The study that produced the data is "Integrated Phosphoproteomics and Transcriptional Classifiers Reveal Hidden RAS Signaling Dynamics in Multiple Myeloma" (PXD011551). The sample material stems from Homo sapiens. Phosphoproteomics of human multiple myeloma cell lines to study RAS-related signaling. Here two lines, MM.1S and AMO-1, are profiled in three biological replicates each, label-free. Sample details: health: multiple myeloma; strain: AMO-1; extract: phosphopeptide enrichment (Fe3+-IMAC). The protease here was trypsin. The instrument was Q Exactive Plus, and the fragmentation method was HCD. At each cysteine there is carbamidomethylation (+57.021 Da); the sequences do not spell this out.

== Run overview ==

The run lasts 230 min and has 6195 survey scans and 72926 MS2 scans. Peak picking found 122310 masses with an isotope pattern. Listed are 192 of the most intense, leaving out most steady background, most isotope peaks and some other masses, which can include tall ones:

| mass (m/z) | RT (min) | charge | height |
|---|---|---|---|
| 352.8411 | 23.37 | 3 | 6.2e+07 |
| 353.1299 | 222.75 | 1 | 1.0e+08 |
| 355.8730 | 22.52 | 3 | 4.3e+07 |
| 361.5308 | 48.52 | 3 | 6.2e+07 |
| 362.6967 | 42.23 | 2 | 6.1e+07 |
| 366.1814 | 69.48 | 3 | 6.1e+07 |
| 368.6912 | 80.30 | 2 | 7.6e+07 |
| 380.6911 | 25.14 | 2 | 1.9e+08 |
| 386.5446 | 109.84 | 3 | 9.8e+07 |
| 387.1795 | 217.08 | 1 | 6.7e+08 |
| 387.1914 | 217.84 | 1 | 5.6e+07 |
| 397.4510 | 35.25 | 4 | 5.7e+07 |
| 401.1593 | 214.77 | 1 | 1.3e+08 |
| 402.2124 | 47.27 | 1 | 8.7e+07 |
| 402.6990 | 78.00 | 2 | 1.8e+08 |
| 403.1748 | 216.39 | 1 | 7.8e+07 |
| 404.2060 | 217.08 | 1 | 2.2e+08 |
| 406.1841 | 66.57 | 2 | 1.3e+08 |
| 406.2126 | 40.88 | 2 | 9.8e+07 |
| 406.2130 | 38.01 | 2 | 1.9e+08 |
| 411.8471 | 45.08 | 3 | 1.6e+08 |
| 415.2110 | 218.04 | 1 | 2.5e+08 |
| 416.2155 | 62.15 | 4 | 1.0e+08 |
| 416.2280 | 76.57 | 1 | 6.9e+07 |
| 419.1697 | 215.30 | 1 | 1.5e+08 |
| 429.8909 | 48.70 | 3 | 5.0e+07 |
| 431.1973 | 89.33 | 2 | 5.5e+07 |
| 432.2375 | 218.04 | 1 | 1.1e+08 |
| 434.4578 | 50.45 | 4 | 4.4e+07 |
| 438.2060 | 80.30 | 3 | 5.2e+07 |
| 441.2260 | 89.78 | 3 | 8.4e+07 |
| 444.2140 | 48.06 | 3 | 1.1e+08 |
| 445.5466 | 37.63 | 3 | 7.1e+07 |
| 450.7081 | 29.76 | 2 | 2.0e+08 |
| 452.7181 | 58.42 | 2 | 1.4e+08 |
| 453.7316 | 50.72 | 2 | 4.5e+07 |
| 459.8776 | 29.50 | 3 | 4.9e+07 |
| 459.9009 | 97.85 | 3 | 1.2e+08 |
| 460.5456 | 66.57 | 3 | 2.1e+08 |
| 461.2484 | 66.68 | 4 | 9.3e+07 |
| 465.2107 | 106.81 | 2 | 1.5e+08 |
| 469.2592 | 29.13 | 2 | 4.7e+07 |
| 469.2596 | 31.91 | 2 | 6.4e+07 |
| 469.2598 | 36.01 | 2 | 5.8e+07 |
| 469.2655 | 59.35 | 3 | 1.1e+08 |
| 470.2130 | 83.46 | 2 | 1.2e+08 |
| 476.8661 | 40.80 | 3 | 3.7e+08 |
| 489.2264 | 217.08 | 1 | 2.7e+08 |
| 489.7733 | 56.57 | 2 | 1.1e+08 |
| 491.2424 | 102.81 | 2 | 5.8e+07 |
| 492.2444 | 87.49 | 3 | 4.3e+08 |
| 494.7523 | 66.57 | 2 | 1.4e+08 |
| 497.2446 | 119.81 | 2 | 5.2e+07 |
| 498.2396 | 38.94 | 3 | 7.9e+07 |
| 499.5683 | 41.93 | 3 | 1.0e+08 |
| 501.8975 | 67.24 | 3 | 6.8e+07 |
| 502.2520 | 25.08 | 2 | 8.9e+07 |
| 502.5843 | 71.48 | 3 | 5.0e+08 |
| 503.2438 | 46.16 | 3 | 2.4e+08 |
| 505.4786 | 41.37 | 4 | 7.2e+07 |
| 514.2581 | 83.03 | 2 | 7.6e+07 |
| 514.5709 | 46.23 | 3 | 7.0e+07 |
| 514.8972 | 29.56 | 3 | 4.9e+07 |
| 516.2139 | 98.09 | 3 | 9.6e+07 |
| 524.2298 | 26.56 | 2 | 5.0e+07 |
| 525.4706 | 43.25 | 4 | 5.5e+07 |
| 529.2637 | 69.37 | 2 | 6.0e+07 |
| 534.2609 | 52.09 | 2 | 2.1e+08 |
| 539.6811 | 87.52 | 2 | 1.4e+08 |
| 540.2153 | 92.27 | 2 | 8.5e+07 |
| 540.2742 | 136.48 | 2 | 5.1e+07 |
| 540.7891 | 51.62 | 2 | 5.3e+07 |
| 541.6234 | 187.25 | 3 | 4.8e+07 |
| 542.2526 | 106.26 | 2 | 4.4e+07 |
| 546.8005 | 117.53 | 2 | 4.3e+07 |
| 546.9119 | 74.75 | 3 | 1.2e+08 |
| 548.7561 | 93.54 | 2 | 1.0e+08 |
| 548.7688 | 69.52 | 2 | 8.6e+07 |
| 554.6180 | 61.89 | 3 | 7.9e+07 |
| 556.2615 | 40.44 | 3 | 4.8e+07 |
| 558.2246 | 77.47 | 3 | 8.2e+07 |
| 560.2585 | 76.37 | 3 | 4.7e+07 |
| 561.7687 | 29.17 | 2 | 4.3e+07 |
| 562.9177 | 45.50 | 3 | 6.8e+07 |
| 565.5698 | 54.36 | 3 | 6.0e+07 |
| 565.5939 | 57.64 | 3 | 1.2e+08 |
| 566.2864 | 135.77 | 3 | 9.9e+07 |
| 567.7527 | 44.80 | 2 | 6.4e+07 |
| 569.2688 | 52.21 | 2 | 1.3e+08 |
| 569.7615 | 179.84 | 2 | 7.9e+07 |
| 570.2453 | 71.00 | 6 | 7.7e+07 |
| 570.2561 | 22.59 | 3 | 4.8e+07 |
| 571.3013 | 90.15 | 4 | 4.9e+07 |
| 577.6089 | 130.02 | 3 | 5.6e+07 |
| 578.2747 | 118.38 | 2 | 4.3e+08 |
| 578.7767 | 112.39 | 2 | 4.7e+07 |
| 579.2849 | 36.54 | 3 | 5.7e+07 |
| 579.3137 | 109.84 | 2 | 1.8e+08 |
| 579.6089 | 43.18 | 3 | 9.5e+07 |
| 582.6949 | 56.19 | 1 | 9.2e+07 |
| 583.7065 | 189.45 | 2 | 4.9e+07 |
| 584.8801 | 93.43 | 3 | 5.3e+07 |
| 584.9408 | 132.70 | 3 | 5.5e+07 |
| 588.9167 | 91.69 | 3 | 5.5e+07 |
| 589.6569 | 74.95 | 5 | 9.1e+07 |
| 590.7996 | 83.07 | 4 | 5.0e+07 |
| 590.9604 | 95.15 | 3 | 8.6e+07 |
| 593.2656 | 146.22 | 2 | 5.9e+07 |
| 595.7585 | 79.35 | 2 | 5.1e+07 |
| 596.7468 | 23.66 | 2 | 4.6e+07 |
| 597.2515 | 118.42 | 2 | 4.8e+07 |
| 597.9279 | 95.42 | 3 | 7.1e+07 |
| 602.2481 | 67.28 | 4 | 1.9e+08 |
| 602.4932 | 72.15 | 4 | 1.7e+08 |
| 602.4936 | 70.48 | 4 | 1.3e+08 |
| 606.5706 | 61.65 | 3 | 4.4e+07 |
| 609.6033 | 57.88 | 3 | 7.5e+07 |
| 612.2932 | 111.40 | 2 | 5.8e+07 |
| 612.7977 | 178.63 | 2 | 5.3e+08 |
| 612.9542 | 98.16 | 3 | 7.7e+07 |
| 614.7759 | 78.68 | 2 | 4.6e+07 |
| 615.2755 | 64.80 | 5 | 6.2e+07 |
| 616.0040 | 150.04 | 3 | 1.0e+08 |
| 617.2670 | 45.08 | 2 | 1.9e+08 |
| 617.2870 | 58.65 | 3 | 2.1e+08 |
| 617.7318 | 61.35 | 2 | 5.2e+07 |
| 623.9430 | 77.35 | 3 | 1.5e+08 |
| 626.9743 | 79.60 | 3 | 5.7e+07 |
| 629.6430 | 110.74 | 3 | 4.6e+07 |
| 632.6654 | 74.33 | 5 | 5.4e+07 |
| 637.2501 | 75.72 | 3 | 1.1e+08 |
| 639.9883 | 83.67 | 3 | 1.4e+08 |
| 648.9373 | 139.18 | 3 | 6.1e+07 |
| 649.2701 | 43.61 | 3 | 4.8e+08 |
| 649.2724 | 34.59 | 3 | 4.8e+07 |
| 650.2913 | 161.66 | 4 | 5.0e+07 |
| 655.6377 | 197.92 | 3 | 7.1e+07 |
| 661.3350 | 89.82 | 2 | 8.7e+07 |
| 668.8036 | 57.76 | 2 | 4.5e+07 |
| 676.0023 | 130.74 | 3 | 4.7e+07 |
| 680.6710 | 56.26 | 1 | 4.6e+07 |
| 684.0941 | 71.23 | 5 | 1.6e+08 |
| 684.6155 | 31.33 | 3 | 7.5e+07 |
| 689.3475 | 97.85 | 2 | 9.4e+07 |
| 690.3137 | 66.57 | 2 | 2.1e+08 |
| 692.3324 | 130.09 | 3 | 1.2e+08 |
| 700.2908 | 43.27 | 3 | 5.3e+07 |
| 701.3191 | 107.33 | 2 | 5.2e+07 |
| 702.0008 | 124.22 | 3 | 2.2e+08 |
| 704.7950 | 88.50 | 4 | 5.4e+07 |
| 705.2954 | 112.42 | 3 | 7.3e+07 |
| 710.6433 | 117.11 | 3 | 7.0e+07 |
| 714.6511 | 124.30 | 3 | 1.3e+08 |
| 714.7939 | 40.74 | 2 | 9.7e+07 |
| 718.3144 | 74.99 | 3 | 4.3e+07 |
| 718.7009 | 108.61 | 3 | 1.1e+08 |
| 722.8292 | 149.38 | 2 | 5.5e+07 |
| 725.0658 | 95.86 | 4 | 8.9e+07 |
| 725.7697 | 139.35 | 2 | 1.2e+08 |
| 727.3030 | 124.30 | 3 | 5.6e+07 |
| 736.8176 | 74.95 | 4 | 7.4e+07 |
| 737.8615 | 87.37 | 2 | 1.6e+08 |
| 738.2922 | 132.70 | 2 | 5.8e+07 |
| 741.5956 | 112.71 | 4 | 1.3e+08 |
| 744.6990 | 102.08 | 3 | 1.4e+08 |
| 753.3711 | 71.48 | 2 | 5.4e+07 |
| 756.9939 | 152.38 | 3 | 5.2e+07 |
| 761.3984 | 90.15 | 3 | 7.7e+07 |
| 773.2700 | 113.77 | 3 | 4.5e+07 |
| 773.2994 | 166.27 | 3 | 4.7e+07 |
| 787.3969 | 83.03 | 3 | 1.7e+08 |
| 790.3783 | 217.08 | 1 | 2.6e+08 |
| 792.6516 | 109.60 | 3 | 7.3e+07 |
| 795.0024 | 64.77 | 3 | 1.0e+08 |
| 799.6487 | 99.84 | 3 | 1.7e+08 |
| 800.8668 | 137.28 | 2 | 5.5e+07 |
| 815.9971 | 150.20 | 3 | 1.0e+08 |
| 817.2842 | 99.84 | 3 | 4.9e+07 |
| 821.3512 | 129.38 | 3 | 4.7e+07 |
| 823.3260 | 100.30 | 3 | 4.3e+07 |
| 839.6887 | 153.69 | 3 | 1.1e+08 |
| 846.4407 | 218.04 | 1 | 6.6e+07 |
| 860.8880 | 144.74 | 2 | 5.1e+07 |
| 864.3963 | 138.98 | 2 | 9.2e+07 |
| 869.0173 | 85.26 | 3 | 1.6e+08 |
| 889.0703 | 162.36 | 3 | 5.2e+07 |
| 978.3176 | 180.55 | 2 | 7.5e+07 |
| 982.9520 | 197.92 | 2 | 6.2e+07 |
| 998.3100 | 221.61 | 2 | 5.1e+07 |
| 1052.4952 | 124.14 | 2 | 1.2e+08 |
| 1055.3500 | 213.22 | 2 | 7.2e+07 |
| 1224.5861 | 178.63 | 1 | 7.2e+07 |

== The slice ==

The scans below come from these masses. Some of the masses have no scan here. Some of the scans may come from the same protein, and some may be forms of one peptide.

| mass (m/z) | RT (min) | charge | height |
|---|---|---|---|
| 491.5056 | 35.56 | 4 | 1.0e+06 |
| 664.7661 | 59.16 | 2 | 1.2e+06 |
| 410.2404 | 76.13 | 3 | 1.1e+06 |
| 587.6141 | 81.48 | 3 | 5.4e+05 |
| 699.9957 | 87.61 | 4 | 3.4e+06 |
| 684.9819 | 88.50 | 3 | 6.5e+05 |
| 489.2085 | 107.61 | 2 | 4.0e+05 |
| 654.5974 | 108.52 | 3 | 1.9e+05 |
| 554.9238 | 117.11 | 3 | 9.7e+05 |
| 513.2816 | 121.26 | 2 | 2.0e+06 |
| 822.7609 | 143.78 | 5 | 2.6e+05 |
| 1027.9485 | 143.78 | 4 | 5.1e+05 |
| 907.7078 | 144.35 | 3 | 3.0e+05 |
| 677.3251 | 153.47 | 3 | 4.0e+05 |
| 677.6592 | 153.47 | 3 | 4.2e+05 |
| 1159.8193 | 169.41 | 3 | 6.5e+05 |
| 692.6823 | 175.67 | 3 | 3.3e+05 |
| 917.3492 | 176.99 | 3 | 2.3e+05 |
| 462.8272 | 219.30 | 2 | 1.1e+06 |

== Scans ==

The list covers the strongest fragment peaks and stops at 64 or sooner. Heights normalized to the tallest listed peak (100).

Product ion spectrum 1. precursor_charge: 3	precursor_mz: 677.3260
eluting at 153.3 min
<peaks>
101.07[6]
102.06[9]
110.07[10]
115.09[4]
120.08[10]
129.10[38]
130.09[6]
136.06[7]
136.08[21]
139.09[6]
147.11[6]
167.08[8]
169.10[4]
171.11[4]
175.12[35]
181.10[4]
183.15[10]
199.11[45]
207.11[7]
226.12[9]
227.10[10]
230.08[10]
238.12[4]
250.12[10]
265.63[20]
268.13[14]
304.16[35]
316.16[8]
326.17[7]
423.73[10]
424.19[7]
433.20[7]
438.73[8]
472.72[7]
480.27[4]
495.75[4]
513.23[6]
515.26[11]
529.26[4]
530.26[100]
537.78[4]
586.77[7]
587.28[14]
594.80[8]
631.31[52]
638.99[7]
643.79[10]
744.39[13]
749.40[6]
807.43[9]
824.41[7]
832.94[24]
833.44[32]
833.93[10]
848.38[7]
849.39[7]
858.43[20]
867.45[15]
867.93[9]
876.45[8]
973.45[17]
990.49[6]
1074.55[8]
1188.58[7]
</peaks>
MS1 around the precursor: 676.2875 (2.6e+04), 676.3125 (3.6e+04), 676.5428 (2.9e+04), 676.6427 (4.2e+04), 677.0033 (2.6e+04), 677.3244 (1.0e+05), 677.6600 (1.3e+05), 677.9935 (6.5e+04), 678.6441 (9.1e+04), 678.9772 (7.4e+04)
Marked peaks:
ion	m/z
y1 +R	175.12
y2 +E	304.16
y3 +E	433.20
y4 +P	530.26
y4++	265.63
y4-NH3	513.23
b5-H2O	631.31
b5-H2O++	316.16
int(GAP)	226.12
imm E	102.06
imm H	110.07
imm Y	136.08
Rank 1: KYVEEHGAGSSGVAGAPEER [0.60]

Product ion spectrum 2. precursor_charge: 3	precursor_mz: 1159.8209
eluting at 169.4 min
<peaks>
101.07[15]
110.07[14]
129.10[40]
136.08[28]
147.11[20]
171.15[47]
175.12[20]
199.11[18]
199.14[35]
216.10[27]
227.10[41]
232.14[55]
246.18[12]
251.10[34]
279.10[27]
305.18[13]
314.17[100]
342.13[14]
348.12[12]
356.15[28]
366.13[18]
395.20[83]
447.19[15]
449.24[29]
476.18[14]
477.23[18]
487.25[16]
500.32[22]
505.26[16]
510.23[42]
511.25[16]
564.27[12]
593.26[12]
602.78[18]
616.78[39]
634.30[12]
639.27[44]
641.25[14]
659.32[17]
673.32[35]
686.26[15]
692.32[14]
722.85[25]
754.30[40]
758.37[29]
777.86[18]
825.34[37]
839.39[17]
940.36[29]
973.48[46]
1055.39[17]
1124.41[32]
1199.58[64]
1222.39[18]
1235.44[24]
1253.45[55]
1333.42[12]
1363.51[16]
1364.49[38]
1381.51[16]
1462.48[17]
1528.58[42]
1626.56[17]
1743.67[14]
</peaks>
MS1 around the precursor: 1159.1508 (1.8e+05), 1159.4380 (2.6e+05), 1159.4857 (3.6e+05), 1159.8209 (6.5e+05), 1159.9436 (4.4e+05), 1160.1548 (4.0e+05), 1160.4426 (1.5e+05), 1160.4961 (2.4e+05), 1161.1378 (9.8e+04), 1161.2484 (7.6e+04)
Marked peaks:
ion	m/z
y1 +K	147.11
y3 +AS	305.18
y5 +AE	505.26
y6 +E	634.30
y9 +PEL	973.48
y9++	487.25
y11 +PE	1199.58
y14++ +PEE	777.86
b7	686.26
y1-H2O	129.10
imm Q	101.07
Rank 1: ASDPDEAGGPEGSEAVQSGT(+79.97)PEEPEPELEAEASK picked at isotope +1 [0.20] / ASDPDEAGGPEGSEAVQS(+79.97)GTPEEPEPELEAEASK picked at isotope +1 [0.20] / ASDPDEAGGPEGS(+79.97)EAVQSGTPEEPEPELEAEASK picked at isotope +1 [0.15]

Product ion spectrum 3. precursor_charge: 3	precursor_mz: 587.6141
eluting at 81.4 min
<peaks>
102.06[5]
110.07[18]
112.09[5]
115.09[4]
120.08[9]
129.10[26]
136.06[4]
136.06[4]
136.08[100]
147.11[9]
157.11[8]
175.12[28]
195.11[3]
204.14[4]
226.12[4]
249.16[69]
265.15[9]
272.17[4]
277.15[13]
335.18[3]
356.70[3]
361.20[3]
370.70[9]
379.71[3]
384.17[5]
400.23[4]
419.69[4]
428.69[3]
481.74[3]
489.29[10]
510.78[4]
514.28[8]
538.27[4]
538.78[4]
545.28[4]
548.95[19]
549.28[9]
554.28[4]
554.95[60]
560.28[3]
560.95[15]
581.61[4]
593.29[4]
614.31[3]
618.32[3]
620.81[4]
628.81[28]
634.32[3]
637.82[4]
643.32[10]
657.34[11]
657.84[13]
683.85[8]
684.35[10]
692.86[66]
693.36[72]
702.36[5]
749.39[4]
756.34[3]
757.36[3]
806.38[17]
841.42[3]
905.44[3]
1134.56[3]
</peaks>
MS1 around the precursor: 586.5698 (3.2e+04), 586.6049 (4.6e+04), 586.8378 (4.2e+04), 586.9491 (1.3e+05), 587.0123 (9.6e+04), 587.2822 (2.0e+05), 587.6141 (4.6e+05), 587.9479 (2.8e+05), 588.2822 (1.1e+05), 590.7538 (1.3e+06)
Marked peaks:
ion	m/z
y1 +R	175.12
y3 +PQ	400.23
y4 +N	514.28
y5 +E	643.32
y6 +Y	806.38
y7 +V	905.44
y10 +GTA	1134.56
b2++ +RR	157.11
b7++	428.69
b4-H3PO4++	265.15
b6-H2O++	384.17
b7-H3PO4++	379.71
b7-H2O++	419.69
b9-H3PO4++	510.78
parent-H3PO4+++	554.95
parent-H2O+++	581.61
imm E	102.06
imm R-NH3	112.09
imm F	120.08
imm Y	136.08
Rank 1: RRFS(+79.97)GTAVYENPQR [0.95]

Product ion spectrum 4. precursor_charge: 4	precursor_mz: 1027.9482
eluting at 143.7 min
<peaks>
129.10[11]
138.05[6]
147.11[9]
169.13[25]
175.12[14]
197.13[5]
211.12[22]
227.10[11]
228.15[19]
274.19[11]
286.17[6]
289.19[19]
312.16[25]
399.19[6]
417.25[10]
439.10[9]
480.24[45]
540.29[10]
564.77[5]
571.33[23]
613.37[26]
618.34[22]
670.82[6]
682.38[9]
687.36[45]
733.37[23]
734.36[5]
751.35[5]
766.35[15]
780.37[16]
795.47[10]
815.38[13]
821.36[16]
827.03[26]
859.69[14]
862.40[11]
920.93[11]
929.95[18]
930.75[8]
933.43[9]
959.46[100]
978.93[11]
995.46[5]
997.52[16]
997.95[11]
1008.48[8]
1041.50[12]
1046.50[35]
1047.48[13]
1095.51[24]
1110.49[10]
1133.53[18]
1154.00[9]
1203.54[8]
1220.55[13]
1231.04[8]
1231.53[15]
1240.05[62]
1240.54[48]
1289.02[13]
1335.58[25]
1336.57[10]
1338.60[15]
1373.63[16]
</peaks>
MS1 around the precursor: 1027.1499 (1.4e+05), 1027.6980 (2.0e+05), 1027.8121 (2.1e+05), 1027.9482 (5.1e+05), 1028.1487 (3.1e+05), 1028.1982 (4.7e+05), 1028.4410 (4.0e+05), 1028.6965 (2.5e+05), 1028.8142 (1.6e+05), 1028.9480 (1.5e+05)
Marked peaks:
ion	m/z
y1 +R	175.12
y2 +V	274.19
y5 +ACI	618.34
y6 +D	733.37
y7 +E	862.40
y8 +P	959.46
y8++	480.24
y9 +S	1046.50
y10 +S	1133.53
y11 +S	1220.55
y12 +D	1335.58
y14++ +PV	766.35
b25++	1231.53
b25+++	821.36
b26++ +D	1289.02
b26+++	859.69
y11-NH3	1203.54
b9-H3PO4	933.43
b11-H3PO4	1047.48
b13-H3PO4++	670.82
b20-H3PO4++	997.95
b23-H3PO4++	1110.49
b26-H3PO4++	1240.05
int(PV-CO)	169.13
int(PV)	197.13
int(PE)	227.10
int(DPV)	312.16
int(PVDS)	399.19
Rank 1: TAS(+79.97)VEYKGDGGRHPGDEAANGPASGDPVDSSSPEDACIVR picked at isotope +1 [0.55] / T(+79.97)ASVEYKGDGGRHPGDEAANGPASGDPVDSSSPEDACIVR picked at isotope +1 [0.30]

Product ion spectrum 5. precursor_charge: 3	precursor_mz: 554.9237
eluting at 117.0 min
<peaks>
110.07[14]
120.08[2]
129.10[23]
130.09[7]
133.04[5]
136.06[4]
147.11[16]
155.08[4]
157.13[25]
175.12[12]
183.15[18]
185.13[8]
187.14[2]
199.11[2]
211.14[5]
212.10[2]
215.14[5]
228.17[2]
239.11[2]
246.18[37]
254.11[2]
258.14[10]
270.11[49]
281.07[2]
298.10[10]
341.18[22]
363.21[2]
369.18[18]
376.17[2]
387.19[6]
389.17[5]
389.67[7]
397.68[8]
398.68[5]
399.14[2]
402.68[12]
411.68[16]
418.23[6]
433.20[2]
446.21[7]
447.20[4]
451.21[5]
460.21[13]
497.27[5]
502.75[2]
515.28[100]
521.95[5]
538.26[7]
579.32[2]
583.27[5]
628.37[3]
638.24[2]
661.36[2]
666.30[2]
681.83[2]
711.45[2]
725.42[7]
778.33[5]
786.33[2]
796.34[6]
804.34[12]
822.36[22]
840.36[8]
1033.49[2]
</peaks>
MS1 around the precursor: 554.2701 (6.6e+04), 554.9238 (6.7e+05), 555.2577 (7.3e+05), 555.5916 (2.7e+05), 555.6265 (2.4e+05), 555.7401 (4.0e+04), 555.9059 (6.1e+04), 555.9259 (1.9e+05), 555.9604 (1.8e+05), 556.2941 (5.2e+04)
Marked peaks:
ion	m/z
y1 +K	147.11
y2 +V	246.18
y4 +GD	418.23
y5 +P	515.28
y5++	258.14
y6 +L	628.37
y7 +P	725.42
y7++	363.21
b2 +AL	185.13
b5 +CHT	583.27
y1-H2O	129.10
y1-NH3	130.09
y2-H2O	228.17
y5-H2O	497.27
b6-H2O	666.30
b8-H3PO4	840.36
a2	157.13
int(PG)	155.08
int(PL-CO)	183.15
int(PL)	211.14
int(HT)	239.11
int(PGD)	270.11
int(CH)	298.10
int(PGDV)	369.18
int(CHT)	399.14
int(PLPGDV)	579.32
imm H	110.07
imm C(cam)	133.04
Rank 1: ALCHTTSS(+79.97)PLPGDVK [0.55] / ALCHTTS(+79.97)SPLPGDVK [0.30] / ALCHTT(+79.97)SSPLPGDVK [0.10]

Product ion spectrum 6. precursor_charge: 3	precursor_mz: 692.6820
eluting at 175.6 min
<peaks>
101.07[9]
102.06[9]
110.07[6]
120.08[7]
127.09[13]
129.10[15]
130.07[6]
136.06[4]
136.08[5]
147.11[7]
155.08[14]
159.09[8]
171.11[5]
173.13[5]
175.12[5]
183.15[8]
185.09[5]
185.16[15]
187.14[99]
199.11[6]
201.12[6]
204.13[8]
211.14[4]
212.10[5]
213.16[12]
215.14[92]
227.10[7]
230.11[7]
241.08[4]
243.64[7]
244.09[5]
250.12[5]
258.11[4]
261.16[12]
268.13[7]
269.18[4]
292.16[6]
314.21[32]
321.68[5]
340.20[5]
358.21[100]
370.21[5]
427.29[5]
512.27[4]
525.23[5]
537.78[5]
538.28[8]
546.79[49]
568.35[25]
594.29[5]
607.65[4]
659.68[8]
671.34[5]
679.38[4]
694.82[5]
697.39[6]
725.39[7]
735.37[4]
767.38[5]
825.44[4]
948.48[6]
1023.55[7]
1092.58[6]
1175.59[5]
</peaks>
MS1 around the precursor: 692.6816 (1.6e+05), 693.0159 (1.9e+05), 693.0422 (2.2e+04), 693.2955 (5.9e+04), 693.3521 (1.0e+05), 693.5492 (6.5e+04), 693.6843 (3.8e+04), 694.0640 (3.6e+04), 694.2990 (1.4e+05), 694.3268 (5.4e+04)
Marked peaks:
ion	m/z
y1 +K	147.11
y2 +G	204.13
y3 +G	261.16
y4 +P	358.21
y6 +PL	568.35
y7 +E	697.39
y8 +Q	825.44
y10 +PT	1023.55
y10++	512.27
y13++ +PTS(+79.97)	694.82
b2 +TL	215.14
b3 +V	314.21
b4 +L	427.29
y1-H2O	129.10
y7-H2O	679.38
y7-H2O++	340.20
y11-H3PO4	1092.58
y11-H3PO4++	546.79
a2	187.14
int(PG-CO)	127.09
int(PG)	155.08
int(PT-CO)	171.11
int(LS-CO)	173.13
int(PL-CO)	183.15
int(SP)	185.09
int(LV-CO)	185.16
int(PT)	199.11
int(LS)	201.12
int(PL)	211.14
int(PGG)	212.10
int(LV)	213.16
int(EP)	227.10
int(TQ)	230.11
int(QE)	258.11
imm Q	101.07
imm E	102.06
Rank 1: TLVLSSSPTS(+79.97)PTQEPLPGGK [0.95]

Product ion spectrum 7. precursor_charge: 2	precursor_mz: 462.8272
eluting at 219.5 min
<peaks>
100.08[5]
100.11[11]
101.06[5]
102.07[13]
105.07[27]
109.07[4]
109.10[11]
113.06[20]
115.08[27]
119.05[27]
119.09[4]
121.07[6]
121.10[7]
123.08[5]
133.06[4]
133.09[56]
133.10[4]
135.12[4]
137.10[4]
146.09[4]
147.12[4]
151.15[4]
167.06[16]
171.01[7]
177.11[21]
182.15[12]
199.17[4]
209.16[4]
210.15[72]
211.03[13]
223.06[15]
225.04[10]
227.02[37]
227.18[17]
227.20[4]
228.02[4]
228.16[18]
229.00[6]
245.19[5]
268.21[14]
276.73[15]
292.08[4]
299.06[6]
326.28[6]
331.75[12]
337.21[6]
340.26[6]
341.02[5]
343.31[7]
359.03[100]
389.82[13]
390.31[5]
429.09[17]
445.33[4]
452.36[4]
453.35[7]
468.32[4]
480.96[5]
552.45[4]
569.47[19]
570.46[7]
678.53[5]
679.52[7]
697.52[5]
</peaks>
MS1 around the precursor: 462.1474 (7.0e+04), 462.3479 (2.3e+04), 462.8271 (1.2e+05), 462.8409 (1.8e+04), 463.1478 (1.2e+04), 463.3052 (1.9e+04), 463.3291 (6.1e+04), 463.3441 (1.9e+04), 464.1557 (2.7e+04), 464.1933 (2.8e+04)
Marked peaks:
ion	m/z
b2 +LL	227.18
b3 +L	340.26
b4 +L	453.35
b6 +II	679.52
b2-H2O	209.16
Rank 1: LLLLIINI [0.35]

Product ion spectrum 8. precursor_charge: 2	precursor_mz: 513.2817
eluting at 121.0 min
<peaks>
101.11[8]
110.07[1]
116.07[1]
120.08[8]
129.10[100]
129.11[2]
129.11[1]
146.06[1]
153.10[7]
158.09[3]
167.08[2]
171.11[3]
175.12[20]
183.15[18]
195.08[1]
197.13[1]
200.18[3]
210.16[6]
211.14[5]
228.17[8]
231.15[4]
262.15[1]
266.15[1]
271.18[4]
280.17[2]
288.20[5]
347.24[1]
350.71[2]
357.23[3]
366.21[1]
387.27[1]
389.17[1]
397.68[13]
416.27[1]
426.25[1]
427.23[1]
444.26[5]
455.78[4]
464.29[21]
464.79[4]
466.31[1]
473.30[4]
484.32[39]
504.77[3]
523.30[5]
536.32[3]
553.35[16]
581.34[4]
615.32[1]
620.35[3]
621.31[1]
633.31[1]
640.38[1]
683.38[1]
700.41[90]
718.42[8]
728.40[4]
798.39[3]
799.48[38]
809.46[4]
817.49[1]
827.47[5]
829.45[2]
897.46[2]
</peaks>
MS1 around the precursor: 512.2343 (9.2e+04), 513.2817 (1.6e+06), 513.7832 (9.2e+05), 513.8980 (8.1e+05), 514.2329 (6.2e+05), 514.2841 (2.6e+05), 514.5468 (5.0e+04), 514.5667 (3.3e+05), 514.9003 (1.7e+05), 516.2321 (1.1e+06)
Marked peaks:
ion	m/z
y1 +R	175.12
y2 +I	288.20
y3 +V	387.27
y4 +P	484.32
y6 +FS(+79.97)	798.39
y7 +V	897.46
b2 +KV	228.17
y1-NH3	158.09
y2-NH3	271.18
y4-H2O	466.31
y5-H3PO4	553.35
y5-H2O	633.31
y6-H3PO4	700.41
y6-H3PO4++	350.71
y7-H3PO4	799.48
b2-H2O	210.16
b2-NH3	211.14
b3-H2O	357.23
b4-H3PO4	444.26
b6-H3PO4	640.38
a1	101.11
a2	200.18
a3	347.24
parent-H3PO4++	464.29
parent-NH3++	504.77
int(PV)	197.13
imm F	120.08
imm R	129.11
Rank 1: KVFS(+79.97)PVIR [0.99]

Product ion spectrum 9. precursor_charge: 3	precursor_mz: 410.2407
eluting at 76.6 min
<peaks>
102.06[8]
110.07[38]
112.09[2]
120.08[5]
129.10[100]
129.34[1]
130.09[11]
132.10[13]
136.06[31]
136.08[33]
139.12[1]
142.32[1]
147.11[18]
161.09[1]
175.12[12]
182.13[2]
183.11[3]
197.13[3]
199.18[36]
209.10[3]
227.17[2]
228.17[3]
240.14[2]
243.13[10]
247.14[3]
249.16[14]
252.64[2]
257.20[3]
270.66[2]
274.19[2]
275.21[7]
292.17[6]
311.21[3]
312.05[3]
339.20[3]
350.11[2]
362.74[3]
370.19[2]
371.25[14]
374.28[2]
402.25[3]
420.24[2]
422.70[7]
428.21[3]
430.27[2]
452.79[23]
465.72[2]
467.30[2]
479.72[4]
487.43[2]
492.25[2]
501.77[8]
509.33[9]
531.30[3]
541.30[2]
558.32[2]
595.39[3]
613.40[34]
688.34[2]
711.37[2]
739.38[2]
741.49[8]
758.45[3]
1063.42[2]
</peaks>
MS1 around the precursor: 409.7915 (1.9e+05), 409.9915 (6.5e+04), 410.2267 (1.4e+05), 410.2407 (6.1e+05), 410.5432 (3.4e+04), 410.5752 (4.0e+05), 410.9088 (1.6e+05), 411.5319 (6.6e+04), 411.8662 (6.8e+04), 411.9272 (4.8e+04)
Marked peaks:
ion	m/z
y1 +K	147.11
y2 +K	275.21
y3 +V	374.28
y6 +AS(+79.97)V	711.37
y7++ +K	420.24
y8++ +Y	501.77
y9++ +L	558.32
b2 +LL	227.17
y1-H2O	129.10
y1-NH3	130.09
y2-H2O	257.20
y6-H3PO4	613.40
y7-H3PO4	741.49
y7-H3PO4++	371.25
y8-H3PO4++	452.79
y9-H3PO4++	509.33
a2	199.18
imm Y	136.08
Rank 1: LLYKAS(+79.97)VVKK [0.99]

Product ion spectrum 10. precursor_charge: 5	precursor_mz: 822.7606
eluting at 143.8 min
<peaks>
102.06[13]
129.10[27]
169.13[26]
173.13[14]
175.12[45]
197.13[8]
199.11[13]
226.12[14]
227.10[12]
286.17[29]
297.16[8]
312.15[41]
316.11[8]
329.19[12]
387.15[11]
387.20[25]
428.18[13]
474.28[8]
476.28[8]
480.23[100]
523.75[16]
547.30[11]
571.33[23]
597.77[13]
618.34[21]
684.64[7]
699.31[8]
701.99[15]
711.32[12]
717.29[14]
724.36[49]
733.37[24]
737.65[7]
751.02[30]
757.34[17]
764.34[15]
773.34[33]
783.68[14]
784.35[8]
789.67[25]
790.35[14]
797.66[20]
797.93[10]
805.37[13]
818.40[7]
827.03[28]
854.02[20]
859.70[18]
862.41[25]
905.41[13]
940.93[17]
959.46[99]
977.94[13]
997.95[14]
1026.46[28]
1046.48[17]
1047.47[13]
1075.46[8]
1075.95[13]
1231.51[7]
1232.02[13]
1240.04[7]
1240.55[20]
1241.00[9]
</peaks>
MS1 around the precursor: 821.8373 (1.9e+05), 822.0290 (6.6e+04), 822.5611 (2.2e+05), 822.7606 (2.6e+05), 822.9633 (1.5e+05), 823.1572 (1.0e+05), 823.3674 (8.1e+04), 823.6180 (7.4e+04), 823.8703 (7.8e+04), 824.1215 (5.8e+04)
Marked peaks:
ion	m/z
y1 +R	175.12
y4 +CIV	547.30
y5 +A	618.34
y6 +D	733.37
y7 +E	862.41
y8 +P	959.46
y8++	480.23
y9 +S	1046.48
y9++	523.75
y31+++	1026.46
b21++	1075.46
b21+++	717.29
b23+++ +PA	773.34
b25++ +SG	1231.51
b26+++ +D	859.70
y14-H2O++	757.34
b8-H3PO4	818.40
b11-H3PO4	1047.47
b16-H3PO4++	805.37
b18-H3PO4++	905.41
b19-H3PO4++	940.93
b20-H3PO4++	997.95
b26-H3PO4++	1240.04
int(PV-CO)	169.13
int(PV)	197.13
int(PE-CO)	199.11
int(GPA)	226.12
int(PE)	227.10
int(DPV)	312.15
int(DEA)	316.11
int(DEAA)	387.15
int(PASGD)	428.18
imm E	102.06
b26-H3PO4++ iso1	1240.55
Rank 1: TAS(+79.97)VEYKGDGGRHPGDEAANGPASGDPVDSSSPEDACIVR picked at isotope +2 [0.80] / T(+79.97)ASVEYKGDGGRHPGDEAANGPASGDPVDSSSPEDACIVR picked at isotope +2 [0.10]

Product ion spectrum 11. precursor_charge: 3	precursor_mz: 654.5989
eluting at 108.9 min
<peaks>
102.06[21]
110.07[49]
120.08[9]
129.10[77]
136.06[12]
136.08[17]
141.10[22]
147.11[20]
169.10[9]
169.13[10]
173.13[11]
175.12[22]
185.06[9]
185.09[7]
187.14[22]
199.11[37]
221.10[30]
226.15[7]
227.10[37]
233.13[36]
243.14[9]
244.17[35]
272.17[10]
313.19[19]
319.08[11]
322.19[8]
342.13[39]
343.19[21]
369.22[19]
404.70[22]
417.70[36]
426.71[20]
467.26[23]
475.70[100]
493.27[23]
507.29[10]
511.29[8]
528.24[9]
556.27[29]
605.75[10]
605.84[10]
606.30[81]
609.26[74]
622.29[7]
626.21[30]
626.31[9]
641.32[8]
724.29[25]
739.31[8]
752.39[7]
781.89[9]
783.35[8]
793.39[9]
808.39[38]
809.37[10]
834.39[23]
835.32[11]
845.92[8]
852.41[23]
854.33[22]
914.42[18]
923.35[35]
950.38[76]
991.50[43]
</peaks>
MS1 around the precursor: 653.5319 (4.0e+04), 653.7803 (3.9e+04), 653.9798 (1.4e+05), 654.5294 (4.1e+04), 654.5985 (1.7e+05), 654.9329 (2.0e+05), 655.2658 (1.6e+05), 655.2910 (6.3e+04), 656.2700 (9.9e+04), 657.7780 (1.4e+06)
Marked peaks:
ion	m/z
y1 +K	147.11
y2 +P	244.17
y5 +PTS(+79.97)	609.26
y6 +D	724.29
y8 +PE	950.38
y8++	475.70
b2 +KN	243.14
b5 +S(+79.97)TD	626.21
b6 +L	739.31
b7 +D	854.33
y1-H2O	129.10
y2-H2O	226.15
y3-H3PO4	313.19
y5-H3PO4	511.29
y6-H3PO4	626.31
y7-H2O	835.32
y8-H3PO4	852.41
y8-H3PO4++	426.71
b5-H3PO4	528.24
b6-H3PO4	641.32
b8-H2O	923.35
b9-H3PO4	914.42
int(PED)	342.13
imm E	102.06
Rank 1: KNS(+79.97)TDLDSAPEDPTS(+79.97)PK [0.65] / KNST(+79.97)DLDSAPEDPTS(+79.97)PK [0.30]

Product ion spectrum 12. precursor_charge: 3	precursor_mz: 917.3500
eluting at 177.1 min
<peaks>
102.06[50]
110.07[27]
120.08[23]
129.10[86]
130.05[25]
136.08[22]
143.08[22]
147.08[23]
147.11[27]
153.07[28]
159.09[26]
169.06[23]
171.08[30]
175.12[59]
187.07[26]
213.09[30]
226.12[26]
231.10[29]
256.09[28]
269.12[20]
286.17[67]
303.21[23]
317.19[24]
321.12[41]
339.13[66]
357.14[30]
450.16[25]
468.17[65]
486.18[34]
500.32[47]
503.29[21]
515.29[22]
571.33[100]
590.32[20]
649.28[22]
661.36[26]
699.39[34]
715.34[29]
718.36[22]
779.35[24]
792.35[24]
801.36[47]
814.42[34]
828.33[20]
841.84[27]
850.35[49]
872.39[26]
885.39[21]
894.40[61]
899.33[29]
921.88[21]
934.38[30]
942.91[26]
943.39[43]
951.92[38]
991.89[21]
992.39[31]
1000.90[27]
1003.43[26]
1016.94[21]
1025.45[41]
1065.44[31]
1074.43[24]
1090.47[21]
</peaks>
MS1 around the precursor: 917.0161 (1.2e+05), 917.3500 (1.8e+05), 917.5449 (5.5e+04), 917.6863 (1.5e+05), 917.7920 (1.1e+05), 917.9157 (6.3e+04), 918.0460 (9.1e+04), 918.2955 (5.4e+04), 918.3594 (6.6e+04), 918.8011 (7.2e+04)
Marked peaks:
ion	m/z
y1 +R	175.12
y3 +AA	317.19
y5 +SV	503.29
y6 +S	590.32
y7 +A	661.36
y16++	899.33
b2 +EG	187.07
y12-H3PO4++	649.28
y16-H3PO4++	850.35
y17-H3PO4++	943.39
y18-H3PO4++	1000.90
y19-H3PO4++	1074.43
b2-H2O	169.06
b3-H2O	256.09
b4-H2O	357.14
b5-H2O	486.18
a1	102.06
imm F	120.08
imm W	159.09
Rank 1: EGSTEFDWGDETS(+79.97)RDS(+79.97)EASSVAAR picked at isotope +1 [0.80]

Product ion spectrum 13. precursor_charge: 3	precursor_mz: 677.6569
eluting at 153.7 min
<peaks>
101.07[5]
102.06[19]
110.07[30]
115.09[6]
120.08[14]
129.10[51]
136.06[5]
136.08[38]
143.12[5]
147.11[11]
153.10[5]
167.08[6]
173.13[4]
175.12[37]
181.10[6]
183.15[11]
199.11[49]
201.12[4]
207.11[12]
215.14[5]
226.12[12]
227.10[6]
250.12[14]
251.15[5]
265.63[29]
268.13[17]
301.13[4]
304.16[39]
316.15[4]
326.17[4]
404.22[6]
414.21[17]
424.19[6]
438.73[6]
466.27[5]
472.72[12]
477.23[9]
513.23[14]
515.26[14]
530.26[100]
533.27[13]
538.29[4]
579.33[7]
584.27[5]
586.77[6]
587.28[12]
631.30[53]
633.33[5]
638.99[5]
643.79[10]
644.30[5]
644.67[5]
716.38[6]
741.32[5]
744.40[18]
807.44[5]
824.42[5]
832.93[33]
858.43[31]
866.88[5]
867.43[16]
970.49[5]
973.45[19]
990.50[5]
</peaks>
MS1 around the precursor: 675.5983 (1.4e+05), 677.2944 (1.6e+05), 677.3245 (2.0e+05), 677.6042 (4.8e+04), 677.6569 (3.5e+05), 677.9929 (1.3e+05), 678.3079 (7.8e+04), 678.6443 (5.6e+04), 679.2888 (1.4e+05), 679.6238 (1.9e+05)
Marked peaks:
ion	m/z
y1 +R	175.12
y2 +E	304.16
y4 +PE	530.26
y4++	265.63
y4-NH3	513.23
y5-NH3	584.27
y9-H2O	867.43
b5-H2O	631.30
b5-H2O++	316.15
b9-H2O++	477.23
int(PE-CO)	199.11
int(GAP)	226.12
int(PE)	227.10
imm E	102.06
imm H	110.07
imm Y	136.08
Rank 1: KYVEEHGAGSSGVAGAPEER picked at isotope +1 [0.60]

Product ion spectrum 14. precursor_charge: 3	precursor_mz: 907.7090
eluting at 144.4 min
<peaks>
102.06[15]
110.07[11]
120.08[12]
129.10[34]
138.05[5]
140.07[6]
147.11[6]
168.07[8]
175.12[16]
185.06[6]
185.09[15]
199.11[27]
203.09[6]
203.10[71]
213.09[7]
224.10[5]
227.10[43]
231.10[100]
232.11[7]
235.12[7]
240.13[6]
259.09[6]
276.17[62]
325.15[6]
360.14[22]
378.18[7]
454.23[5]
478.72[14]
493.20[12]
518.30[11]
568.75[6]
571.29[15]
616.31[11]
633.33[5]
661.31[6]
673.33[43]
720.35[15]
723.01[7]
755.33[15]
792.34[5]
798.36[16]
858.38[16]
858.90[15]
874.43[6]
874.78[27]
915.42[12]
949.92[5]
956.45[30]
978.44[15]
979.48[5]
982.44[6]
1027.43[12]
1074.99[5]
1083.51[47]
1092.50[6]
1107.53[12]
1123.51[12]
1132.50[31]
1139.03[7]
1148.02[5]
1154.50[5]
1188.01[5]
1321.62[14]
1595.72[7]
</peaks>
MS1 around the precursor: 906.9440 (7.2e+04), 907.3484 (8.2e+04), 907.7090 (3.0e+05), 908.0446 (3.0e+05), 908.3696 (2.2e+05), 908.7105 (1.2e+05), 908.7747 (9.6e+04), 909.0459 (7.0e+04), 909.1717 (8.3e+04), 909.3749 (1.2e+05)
Marked peaks:
ion	m/z
y1 +R	175.12
y2 +T	276.17
y5 +PQD	616.31
y6 +G	673.33
y9 +PGE	956.45
y9++	478.72
b2 +TE	231.10
b3 +E	360.14
y11-H3PO4	1154.50
y16-H3PO4	1595.72
y16-H3PO4++	798.36
y18-H3PO4++	915.42
y20-H3PO4++	1027.43
y22-H3PO4++	1132.50
b2-H2O	213.09
a2	203.10
int(PS)	185.09
int(EP-CO)	199.11
int(EP)	227.10
int(PH)	235.12
int(EE)	259.09
imm E	102.06
imm H	110.07
Rank 1: TEEPLGS(+79.97)PHPSGTVES(+79.97)PGEGPQDTR [0.80] / TEEPLGS(+79.97)PHPSGT(+79.97)VESPGEGPQDTR [0.05]

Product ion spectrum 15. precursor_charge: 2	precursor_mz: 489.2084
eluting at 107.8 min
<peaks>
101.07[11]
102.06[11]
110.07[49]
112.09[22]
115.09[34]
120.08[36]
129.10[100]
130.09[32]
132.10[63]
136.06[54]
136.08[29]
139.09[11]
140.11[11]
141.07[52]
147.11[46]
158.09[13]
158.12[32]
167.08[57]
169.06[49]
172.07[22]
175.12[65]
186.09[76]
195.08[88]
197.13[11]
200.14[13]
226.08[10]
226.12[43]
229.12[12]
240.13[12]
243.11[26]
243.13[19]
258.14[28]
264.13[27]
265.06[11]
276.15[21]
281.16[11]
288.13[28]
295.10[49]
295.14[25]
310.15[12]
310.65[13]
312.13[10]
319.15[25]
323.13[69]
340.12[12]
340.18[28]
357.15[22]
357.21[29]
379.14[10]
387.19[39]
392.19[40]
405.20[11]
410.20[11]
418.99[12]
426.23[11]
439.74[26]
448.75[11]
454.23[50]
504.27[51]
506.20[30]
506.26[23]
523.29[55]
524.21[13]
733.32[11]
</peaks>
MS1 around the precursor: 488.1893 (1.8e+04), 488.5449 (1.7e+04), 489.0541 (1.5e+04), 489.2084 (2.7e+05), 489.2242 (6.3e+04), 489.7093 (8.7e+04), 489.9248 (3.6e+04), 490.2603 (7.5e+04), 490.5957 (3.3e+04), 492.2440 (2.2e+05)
Marked peaks:
ion	m/z
y1 +L	132.10
y3 +PQ	357.21
y4 +S(+79.97)	524.21
b2 +AN	186.09
b3 +G	243.11
b4 +N	357.15
y2-NH3	243.13
y3-NH3	340.18
y4-H3PO4	426.23
y4-H2O	506.20
y5-H3PO4	523.29
b2-NH3	169.06
b3-NH3	226.08
b4-NH3	340.12
a2	158.09
imm Q	101.07
Rank 1: ANGNPS(+79.97)PQL [0.99]

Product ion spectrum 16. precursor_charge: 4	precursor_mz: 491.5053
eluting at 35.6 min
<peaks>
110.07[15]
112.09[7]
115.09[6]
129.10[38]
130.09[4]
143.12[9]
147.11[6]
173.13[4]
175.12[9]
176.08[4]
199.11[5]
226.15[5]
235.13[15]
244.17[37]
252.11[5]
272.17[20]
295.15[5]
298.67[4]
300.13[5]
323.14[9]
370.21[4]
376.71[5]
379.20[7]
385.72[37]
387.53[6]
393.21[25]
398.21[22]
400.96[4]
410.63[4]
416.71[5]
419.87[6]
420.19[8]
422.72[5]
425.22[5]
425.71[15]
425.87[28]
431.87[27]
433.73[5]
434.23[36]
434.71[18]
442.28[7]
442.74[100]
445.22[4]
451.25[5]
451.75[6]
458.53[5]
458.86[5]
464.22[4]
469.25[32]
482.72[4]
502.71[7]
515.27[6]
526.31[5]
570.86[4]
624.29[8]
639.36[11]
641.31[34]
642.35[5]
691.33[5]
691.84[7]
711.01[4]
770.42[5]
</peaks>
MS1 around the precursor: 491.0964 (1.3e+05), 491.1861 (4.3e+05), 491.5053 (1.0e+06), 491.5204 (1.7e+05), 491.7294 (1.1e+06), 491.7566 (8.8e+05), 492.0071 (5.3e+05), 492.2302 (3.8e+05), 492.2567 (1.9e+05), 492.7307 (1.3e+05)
Marked peaks:
ion	m/z
y1 +K	147.11
y4 +GGH	398.21
y5 +A	469.25
y5++	235.13
y7 +GL	639.36
b2++ +KK	129.10
b13++	691.33
y1-NH3	130.09
b13-H3PO4++	642.35
int(GGH)	252.11
int(AGGH)	323.14
imm H	110.07
b13++ iso1	691.84
Rank 1: KKSSSEAKPTS(+79.97)LGLAGGHK [0.25] / KKSSSEAKPT(+79.97)SLGLAGGHK [0.20] / KKS(+79.97)SSEAKPTSLGLAGGHK [0.15] / KKSSS(+79.97)EAKPTSLGLAGGHK [0.15]

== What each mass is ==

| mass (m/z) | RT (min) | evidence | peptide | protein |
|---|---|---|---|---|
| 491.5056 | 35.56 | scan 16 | KKSSSEAKPTS(+79.97)LGLAGGHK (only a guess) | CIC, if the peptide is right |
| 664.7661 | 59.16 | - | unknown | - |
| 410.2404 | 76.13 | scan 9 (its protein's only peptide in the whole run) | LLYKAS(+79.97)VVKK | SMPD3 (rests on one peptide) |
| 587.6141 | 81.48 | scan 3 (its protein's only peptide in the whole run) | RRFS(+79.97)GTAVYENPQR | ZNF518A (rests on one peptide) |
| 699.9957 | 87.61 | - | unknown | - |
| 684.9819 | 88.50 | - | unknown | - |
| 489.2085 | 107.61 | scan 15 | ANGNPS(+79.97)PQL | C2CD2L |
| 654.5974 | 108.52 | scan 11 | KNS(+79.97)TDLDSAPEDPTS(+79.97)PK (site uncertain) | CIC |
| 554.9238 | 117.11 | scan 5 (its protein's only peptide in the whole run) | ALCHTTSS(+79.97)PLPGDVK (site uncertain) | AZI2 (rests on one peptide) |
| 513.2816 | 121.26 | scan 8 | KVFS(+79.97)PVIR | CIC |
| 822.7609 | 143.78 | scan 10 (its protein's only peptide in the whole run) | TAS(+79.97)VEYKGDGGRHPGDEAANGPASGDPVDSSSPEDACIVR picked at isotope +2 (site uncertain) | SMPD3 (rests on one peptide) |
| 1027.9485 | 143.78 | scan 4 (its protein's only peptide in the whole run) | TAS(+79.97)VEYKGDGGRHPGDEAANGPASGDPVDSSSPEDACIVR picked at isotope +1 (site uncertain) | SMPD3 (rests on one peptide) |
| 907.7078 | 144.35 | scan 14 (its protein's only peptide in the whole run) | TEEPLGS(+79.97)PHPSGTVES(+79.97)PGEGPQDTR (site uncertain) | ZNF446 (rests on one peptide) |
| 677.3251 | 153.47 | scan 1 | KYVEEHGAGSSGVAGAPEER (uncertain) | CIC, if the peptide is right |
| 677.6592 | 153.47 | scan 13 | KYVEEHGAGSSGVAGAPEER picked at isotope +1 (uncertain) | CIC, if the peptide is right |
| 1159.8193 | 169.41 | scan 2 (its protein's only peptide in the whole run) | ASDPDEAGGPEGSEAVQSGT(+79.97)PEEPEPELEAEASK picked at isotope +1 (only a guess) | NOL3, if the peptide is right (rests on one peptide) |
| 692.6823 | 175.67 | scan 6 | TLVLSSSPTS(+79.97)PTQEPLPGGK | RAB3IP |
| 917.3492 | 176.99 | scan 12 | EGSTEFDWGDETS(+79.97)RDS(+79.97)EASSVAAR picked at isotope +1 (uncertain) | CIC, if the peptide is right |
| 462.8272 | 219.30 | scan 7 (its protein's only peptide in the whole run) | LLLLIINI (only a guess) | LARP1B, if the peptide is right (rests on one peptide) |

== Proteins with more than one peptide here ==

- Scans 4, 9 and 10: 2 peptides of Sphingomyelin phosphodiesterase 3 (SMPD3, Q9NY59). These scans cover residues 207-246 and 323-332 of its 655 residues.
- Scans 8 and 11: 2 peptides of Protein capicua homolog (CIC, Q96RK0). These scans cover residues 1402-1409 and 2304-2320 of its 2517 residues. Scans 1, 12, 13 and 16 may belong here too.